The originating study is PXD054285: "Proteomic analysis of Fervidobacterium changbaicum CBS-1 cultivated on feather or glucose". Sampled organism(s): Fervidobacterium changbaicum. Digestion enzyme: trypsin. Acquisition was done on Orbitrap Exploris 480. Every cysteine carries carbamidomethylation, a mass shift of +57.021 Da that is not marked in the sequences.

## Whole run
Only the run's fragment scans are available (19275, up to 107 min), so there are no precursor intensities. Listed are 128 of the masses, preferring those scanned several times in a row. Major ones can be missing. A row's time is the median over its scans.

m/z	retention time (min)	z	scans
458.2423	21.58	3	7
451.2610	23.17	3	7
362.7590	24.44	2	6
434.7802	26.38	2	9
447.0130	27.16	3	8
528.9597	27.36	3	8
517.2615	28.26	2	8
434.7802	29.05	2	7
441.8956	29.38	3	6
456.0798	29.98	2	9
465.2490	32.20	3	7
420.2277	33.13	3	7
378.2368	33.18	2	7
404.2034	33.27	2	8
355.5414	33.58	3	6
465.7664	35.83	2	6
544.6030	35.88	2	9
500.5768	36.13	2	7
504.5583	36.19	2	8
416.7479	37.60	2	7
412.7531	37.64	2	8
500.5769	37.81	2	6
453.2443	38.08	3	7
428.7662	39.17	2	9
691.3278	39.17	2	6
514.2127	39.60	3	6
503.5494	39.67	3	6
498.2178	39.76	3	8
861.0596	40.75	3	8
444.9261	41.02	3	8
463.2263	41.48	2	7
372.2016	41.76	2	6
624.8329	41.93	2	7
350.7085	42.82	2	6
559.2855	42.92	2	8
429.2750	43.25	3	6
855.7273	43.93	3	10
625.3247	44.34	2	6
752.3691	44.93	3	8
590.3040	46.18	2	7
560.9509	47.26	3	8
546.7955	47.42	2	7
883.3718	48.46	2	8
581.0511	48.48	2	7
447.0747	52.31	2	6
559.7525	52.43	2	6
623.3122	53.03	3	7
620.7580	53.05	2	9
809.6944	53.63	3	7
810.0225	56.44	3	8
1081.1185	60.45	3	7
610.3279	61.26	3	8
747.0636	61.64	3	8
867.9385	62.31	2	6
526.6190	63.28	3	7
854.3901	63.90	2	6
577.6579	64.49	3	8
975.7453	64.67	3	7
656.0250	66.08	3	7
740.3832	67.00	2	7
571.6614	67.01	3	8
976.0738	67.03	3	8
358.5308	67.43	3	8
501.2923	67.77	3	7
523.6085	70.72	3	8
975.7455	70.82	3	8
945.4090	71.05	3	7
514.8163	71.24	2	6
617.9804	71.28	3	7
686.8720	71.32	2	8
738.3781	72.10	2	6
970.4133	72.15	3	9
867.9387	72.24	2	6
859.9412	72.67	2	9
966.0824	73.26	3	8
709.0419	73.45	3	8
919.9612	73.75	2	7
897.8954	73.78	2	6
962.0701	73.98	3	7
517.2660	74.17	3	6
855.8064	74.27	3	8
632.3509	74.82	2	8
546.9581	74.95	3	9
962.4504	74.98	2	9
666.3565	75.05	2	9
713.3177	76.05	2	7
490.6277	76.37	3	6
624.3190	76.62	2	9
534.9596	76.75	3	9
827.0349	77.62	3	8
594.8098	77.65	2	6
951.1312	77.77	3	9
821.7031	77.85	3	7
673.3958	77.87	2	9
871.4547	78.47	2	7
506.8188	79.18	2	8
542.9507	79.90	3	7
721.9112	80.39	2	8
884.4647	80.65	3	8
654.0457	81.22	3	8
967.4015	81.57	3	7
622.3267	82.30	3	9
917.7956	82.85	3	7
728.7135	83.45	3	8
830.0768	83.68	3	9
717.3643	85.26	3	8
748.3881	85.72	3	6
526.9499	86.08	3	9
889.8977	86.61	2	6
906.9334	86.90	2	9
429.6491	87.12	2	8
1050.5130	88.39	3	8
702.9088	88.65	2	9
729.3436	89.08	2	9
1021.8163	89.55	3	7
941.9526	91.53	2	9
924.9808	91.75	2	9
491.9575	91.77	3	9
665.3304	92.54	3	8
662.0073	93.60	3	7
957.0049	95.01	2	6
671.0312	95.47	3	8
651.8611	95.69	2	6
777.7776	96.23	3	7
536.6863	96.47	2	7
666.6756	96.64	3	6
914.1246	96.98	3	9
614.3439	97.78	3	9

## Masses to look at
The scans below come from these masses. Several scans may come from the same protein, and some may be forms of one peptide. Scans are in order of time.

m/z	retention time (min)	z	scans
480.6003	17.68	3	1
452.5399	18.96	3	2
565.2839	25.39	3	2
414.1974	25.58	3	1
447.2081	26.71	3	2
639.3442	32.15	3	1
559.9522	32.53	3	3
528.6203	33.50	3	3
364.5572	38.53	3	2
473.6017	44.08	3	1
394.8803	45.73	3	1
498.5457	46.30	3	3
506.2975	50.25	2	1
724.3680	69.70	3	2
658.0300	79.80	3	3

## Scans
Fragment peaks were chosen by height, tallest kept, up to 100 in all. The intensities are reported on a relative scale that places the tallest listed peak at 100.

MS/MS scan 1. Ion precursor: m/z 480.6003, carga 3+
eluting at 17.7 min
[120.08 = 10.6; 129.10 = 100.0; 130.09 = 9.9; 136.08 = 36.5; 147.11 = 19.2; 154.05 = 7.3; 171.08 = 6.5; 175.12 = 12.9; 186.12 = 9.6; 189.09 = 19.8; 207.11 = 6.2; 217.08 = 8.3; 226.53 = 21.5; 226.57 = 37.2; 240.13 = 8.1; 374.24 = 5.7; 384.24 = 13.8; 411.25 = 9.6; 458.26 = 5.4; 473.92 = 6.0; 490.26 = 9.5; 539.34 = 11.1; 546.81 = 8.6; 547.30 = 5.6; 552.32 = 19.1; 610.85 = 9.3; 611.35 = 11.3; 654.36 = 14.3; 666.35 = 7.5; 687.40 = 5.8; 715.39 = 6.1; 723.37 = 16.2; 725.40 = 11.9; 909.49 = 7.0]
Matches: {"RGIGPAYADKVHR": "99%"}
Source protein: Adenylosuccinate synthetase (purA, A0ABX5QS74)
What each peak is: {"136.08": "imm(Y)", "175.12": "y1", "384.24": "b4", "411.25": "y3", "539.34": "y4", "552.32": "b6", "654.36": "y5", "687.40": "a7", "715.39": "b7", "725.40": "y6"}

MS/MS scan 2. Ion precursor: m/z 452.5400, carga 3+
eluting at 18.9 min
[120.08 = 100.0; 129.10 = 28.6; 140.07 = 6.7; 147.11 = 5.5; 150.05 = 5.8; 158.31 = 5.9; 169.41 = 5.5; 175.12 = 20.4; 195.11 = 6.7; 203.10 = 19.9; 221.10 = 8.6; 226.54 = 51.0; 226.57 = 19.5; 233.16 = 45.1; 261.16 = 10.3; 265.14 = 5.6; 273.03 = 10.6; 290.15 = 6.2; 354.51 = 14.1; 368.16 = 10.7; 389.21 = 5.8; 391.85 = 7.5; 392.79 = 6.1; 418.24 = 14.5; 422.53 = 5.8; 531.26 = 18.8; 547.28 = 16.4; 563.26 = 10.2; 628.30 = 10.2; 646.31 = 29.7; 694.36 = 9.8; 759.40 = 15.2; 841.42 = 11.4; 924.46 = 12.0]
Matches: {"TEHM(+15.99)FFEKDR": "99%"}
Source protein: Pyruvate, phosphate dikinase (CBS1_01605, A0ABX5QQD2)
What each peak is: {"120.08": "imm(F)", "175.12": "y1", "203.10": "a2", "265.14": "y4-H2O²⁺", "290.15": "y2", "418.24": "y3", "531.26": "y8-CH4SO²⁺", "547.28": "y4", "563.26": "y8²⁺", "694.36": "y5", "841.42": "y6", "924.46": "y7-CH4SO"}

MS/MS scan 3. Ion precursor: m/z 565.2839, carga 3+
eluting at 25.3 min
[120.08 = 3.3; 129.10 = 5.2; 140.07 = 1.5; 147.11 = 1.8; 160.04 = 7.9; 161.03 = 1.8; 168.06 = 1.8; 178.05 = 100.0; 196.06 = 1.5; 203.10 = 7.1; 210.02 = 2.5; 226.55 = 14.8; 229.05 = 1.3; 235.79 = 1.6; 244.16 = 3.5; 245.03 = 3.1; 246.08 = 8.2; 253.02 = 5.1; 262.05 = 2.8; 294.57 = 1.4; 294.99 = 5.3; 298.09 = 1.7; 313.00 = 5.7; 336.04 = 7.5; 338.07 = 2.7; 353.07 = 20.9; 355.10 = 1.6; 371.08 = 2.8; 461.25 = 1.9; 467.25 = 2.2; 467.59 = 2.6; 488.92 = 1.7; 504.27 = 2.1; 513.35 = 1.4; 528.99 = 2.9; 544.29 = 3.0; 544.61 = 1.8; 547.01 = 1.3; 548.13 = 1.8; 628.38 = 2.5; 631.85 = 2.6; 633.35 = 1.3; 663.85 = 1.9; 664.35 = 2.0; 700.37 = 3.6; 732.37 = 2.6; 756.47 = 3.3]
Compared with scan 2, the neutral mass is about 338.23 Da heavier. Moved by the same mass, divided by the ion's charge: scan 2's y1 to 513.35 (y4 here), y2 to 628.38 (y5 here), y3 to 756.47 (y6 here), y8²⁺ to 732.37 (y11²⁺ here).
Matches: {"TEHM(+15.99)FFEKDRIPK": "90%"}
Source protein: Pyruvate, phosphate dikinase (CBS1_01605, A0ABX5QQD2)
What each peak is: {"120.08": "imm(F)", "129.10": "y1-H2O", "147.11": "y1", "203.10": "a2", "244.16": "y2", "513.35": "y4", "628.38": "y5", "631.85": "y10-CH4SO²⁺", "663.85": "y10²⁺", "664.35": "y10²⁺ isotope", "700.37": "y11-CH4SO²⁺", "732.37": "y11²⁺", "756.47": "y6"}

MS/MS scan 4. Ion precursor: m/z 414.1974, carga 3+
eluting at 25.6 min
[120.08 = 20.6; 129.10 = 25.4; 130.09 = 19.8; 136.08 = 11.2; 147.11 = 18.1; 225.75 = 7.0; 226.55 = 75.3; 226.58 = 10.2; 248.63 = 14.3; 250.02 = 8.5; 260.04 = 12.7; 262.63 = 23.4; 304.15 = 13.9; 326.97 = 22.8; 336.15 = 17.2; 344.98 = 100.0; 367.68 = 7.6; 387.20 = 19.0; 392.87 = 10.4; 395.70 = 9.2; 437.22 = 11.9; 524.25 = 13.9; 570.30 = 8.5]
Matches: {"RTEHM(+15.99)FFEK": "98%"}
Source protein: Pyruvate, phosphate dikinase (CBS1_01605, A0ABX5QQD2)
What each peak is: {"120.08": "imm(F)", "129.10": "y1-H2O", "130.09": "y1-NH3", "147.11": "y1", "262.63": "b4²⁺", "336.15": "b5²⁺", "387.20": "b3", "392.87": "p-CH4SO³⁺", "524.25": "b4", "570.30": "y4"}

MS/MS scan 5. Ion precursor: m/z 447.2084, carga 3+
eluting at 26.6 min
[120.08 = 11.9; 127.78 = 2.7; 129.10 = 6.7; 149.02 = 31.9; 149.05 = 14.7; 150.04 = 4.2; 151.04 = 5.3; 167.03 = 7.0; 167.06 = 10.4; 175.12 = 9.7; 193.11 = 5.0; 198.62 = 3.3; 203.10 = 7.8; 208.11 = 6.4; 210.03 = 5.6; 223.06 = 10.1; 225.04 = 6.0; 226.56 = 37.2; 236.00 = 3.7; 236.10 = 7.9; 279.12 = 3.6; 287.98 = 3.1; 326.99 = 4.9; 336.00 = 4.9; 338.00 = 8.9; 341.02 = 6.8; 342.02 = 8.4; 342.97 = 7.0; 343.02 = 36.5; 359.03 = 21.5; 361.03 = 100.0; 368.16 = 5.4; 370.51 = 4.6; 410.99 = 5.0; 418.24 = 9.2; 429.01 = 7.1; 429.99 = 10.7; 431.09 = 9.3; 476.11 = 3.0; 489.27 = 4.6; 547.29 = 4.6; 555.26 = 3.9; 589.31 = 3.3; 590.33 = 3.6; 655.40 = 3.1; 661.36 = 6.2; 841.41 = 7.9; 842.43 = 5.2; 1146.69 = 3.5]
Against scan 2, the neutral mass is about 15.99 Da lighter. Recurring here: that scan's y1, y3, y4 and y6. Shifted by that mass, divided by the ion's charge: that scan's y8²⁺ to 555.26.
Matches: {"TEHMFFEKDR": "90%"}
Source protein: Pyruvate, phosphate dikinase (CBS1_01605, A0ABX5QQD2)
What each peak is: {"120.08": "imm(F)", "175.12": "y1", "203.10": "a2", "368.16": "b3", "370.51": "y8³⁺", "418.24": "y3", "547.29": "y4", "555.26": "y8²⁺", "841.41": "y6"}

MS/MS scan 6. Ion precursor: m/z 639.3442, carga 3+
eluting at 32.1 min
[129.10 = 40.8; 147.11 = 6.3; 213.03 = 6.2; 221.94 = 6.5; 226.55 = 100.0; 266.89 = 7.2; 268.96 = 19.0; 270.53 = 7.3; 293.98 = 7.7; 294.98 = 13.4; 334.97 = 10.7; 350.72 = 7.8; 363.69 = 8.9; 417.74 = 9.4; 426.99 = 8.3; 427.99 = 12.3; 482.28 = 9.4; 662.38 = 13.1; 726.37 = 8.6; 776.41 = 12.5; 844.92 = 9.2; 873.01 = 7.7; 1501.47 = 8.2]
Matches: {"KVVEQLHELNPM(+15.99)LGHR": "90%"}
Source protein: Pyruvate, phosphate dikinase (CBS1_01605, A0ABX5QQD2)
What each peak is: {"363.69": "y6²⁺", "417.74": "b7²⁺", "482.28": "y4", "662.38": "y6-CH4SO", "726.37": "y6", "776.41": "y7-CH4SO", "844.92": "y14²⁺"}

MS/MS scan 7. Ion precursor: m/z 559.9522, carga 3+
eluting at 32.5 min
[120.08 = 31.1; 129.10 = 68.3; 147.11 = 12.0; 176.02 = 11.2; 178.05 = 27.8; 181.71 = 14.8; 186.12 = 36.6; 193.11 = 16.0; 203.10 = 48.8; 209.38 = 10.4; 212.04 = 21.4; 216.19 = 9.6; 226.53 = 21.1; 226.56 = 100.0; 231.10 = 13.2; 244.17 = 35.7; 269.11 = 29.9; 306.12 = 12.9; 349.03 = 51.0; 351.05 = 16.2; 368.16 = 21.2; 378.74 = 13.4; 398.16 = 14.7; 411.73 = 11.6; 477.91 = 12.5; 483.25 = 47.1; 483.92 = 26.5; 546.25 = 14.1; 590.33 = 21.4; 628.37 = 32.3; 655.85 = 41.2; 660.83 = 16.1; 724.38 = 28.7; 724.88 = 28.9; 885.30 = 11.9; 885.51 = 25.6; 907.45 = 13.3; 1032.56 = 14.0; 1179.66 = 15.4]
Compared with scan 3, the neutral mass is about 16.00 Da lighter. Recurring here: scan 3's y1, y2 and y5. Shifted by that mass, divided by the ion's charge: scan 3's y10²⁺ to 655.85, y11²⁺ to 724.38.
Matches: {"TEHMFFEKDRIPK": "99%"}
Source protein: Pyruvate, phosphate dikinase (CBS1_01605, A0ABX5QQD2)
What each peak is: {"120.08": "imm(F)", "129.10": "y1-H2O", "147.11": "y1", "203.10": "a2", "231.10": "b2", "244.17": "y2", "368.16": "b3", "378.74": "y6²⁺", "483.25": "y11³⁺", "590.33": "y9²⁺", "628.37": "y5", "655.85": "y10²⁺", "724.38": "y11²⁺", "724.88": "y11²⁺ isotope", "885.51": "y7", "1179.66": "y9"}

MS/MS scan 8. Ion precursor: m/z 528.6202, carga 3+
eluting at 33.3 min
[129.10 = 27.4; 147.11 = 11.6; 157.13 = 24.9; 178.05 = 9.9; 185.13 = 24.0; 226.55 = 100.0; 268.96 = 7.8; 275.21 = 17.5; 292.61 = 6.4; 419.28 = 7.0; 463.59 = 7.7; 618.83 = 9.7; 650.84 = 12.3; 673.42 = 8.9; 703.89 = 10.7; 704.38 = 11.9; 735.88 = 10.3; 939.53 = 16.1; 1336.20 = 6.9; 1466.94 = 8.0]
Matches: {"IAVDM(+15.99)VHEGLIDKK": "99%"}
Source protein: Pyruvate, phosphate dikinase (CBS1_01605, A0ABX5QQD2)
What each peak is: {"129.10": "y1-H2O", "147.11": "y1", "157.13": "a2", "185.13": "b2", "275.21": "y2", "618.83": "y11-CH4SO²⁺", "650.84": "y11²⁺", "673.42": "y6", "703.89": "y13-CH4SO²⁺", "704.38": "y13-CH4SO²⁺ isotope", "735.88": "y13²⁺", "939.53": "y8"}

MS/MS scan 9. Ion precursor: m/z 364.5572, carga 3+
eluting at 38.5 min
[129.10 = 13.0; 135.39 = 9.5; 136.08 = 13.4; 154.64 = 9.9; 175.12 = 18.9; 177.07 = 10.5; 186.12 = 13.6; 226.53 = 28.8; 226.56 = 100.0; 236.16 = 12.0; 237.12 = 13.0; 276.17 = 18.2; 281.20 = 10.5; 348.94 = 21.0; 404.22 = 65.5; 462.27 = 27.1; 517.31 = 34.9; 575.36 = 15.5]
Matches: {"GKLYILQTR": "99%"}
Source protein: Pyruvate, phosphate dikinase (CBS1_01605, A0ABX5QQD2)
What each peak is: {"136.08": "imm(Y)", "175.12": "y1", "186.12": "b2", "276.17": "y2", "281.20": "b3-H2O", "404.22": "y3", "462.27": "b4", "517.31": "y4", "575.36": "b5"}

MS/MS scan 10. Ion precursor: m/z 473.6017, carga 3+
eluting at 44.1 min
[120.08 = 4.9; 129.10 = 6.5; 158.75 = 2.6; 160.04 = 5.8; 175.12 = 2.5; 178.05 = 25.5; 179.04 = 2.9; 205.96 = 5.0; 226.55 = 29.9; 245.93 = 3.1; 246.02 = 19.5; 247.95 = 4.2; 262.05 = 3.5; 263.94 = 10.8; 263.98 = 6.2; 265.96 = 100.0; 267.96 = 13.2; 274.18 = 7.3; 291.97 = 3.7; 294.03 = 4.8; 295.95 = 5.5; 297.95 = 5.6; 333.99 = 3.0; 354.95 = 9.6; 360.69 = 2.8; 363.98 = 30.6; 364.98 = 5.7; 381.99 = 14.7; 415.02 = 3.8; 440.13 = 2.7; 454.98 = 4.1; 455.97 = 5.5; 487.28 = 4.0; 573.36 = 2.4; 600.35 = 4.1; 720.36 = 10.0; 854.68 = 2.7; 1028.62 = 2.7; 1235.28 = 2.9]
Matches: {"LVHHLVPSFDVR": "90%"}
Source protein: Adenylosuccinate synthetase (purA, A0ABX5QS74)
What each peak is: {"120.08": "imm(F)", "175.12": "y1", "274.18": "y2", "360.69": "y6²⁺", "487.28": "b4", "720.36": "y6"}

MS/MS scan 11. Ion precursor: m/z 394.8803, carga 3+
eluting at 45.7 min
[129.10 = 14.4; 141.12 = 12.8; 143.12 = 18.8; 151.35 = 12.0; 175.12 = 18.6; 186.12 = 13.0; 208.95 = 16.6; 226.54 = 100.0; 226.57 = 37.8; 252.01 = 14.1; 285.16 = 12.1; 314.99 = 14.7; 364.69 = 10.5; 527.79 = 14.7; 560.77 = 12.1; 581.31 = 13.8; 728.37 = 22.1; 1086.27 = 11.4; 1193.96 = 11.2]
Matches: {"AGLNVFKYDR": "90%"}
What each peak is: {"175.12": "y1", "285.16": "GLN internal", "364.69": "y5²⁺", "581.31": "y4", "728.37": "y5"}

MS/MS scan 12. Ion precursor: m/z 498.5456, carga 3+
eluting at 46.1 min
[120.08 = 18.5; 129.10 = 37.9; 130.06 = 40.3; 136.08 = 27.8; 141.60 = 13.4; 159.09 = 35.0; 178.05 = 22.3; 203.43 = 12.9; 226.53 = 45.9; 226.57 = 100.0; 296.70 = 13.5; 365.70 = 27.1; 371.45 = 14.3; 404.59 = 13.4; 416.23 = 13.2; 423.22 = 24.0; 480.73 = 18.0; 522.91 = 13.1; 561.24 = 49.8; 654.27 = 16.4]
Matches: not identified

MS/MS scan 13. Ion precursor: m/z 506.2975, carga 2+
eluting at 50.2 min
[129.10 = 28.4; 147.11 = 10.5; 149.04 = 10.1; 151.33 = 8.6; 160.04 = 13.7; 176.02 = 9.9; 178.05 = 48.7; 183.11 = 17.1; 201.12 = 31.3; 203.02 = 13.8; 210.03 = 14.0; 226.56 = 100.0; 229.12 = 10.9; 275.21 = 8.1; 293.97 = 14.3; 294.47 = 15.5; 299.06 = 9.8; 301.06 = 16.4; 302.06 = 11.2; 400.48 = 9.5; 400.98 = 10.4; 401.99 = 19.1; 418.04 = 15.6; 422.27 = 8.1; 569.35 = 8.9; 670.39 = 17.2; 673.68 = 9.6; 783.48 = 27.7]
Matches: {"EVLTFFKK": "99%"}
What each peak is: {"129.10": "y1-H2O", "147.11": "y1", "201.12": "a2", "229.12": "b2", "275.21": "y2", "422.27": "y3", "569.35": "y4", "670.39": "y5", "783.48": "y6"}

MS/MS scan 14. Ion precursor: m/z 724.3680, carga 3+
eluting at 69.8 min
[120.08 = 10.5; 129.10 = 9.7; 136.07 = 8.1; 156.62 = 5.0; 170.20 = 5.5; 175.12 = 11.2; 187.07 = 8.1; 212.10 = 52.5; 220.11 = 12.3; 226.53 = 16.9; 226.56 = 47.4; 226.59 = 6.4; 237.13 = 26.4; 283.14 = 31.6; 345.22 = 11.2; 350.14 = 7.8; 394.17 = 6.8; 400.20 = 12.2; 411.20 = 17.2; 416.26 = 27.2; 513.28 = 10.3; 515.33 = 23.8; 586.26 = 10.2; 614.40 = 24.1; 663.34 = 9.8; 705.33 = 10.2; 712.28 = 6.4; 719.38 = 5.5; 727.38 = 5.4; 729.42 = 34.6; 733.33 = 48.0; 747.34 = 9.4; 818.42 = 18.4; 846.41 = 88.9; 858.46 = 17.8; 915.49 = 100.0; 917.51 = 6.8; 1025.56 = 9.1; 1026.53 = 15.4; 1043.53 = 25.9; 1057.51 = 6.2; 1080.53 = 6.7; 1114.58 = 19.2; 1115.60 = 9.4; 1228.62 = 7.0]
Matches: {"VHYGEFLPNAQGEDVVAGIR": "99%"}
Source protein: Pyruvate, phosphate dikinase (CBS1_01605, A0ABX5QQD2)
What each peak is: {"120.08": "imm(F)", "136.07": "imm(Y)", "175.12": "y1", "187.07": "GE internal", "212.10": "PN internal", "220.11": "b4-H2O²⁺", "237.13": "b2", "283.14": "PNA internal", "345.22": "y3", "350.14": "YGE internal", "400.20": "b3", "411.20": "PNAQ internal", "416.26": "y4", "513.28": "y10-H2O²⁺", "515.33": "y5", "586.26": "b5", "614.40": "y6", "663.34": "y13²⁺", "705.33": "a6", "729.42": "y7", "733.33": "b6", "818.42": "a7", "846.41": "b7", "858.46": "y8", "915.49": "y9", "1026.53": "y10-NH3", "1043.53": "y10", "1057.51": "b9", "1114.58": "y11", "1228.62": "y12"}

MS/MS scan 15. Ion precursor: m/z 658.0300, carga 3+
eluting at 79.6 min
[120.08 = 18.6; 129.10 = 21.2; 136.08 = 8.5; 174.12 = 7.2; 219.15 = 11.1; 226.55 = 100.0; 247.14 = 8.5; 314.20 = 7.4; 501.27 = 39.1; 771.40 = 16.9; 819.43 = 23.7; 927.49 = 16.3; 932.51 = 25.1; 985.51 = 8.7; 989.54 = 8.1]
Matches: {"KSKM(+15.99)INTLLHLYGYFK": "60%"}
Source protein: DUF1722 domain-containing protein (CBS1_05720, A0ABX5QSY3), if the peptide is right
What each peak is: {"120.08": "imm(F)", "129.10": "y1-H2O", "136.08": "imm(Y)", "819.43": "b7", "927.49": "y7", "932.51": "b8"}

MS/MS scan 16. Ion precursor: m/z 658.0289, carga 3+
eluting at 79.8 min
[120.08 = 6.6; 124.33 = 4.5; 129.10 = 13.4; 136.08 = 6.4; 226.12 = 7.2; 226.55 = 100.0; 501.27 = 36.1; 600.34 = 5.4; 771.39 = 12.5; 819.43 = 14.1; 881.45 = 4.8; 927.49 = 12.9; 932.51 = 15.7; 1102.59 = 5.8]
Matches: {"KSKM(+15.99)INTLLHLYGYFK": "60%"}
Source protein: DUF1722 domain-containing protein (CBS1_05720, A0ABX5QSY3), if the peptide is right
What each peak is: {"120.08": "imm(F)", "129.10": "y1-H2O", "136.08": "imm(Y)", "819.43": "b7", "927.49": "y7", "932.51": "b8"}

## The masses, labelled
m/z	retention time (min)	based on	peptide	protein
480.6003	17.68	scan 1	RGIGPAYADKVHR	purA
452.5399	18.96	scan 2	TEHM(+15.99)FFEKDR	Pyruvate, phosphate dikinase (A0ABX5QQD2)
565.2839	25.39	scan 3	TEHM(+15.99)FFEKDRIPK	Pyruvate, phosphate dikinase (A0ABX5QQD2)
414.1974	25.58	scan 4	RTEHM(+15.99)FFEK	Pyruvate, phosphate dikinase (A0ABX5QQD2)
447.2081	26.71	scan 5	TEHMFFEKDR	Pyruvate, phosphate dikinase (A0ABX5QQD2)
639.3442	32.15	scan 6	KVVEQLHELNPM(+15.99)LGHR	Pyruvate, phosphate dikinase (A0ABX5QQD2)
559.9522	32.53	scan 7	TEHMFFEKDRIPK	Pyruvate, phosphate dikinase (A0ABX5QQD2)
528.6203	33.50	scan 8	IAVDM(+15.99)VHEGLIDKK	Pyruvate, phosphate dikinase (A0ABX5QQD2)
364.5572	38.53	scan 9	GKLYILQTR	Pyruvate, phosphate dikinase (A0ABX5QQD2)
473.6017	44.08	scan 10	LVHHLVPSFDVR	purA
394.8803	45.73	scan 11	AGLNVFKYDR	-
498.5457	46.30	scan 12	unlabelled	-
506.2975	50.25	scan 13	EVLTFFKK	-
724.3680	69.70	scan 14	VHYGEFLPNAQGEDVVAGIR	Pyruvate, phosphate dikinase (A0ABX5QQD2)
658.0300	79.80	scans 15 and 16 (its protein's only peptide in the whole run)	KSKM(+15.99)INTLLHLYGYFK (uncertain)	DUF1722 domain-containing protein (A0ABX5QSY3), if the peptide is right (rests on one peptide)

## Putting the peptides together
- Scans 1 and 10: 2 peptides of Adenylosuccinate synthetase (purA, A0ABX5QS74). These scans cover residues 49-60 and 130-142 of its 406 residues.
- Scans 2, 3, 4, 5, 6, 7, 8, 9 and 14: 7 peptides of Pyruvate, phosphate dikinase (CBS1_01605, A0ABX5QQD2). These scans cover residues 272-291, 334-342, 354-367, 567-580 and 656-671 of its 881 residues.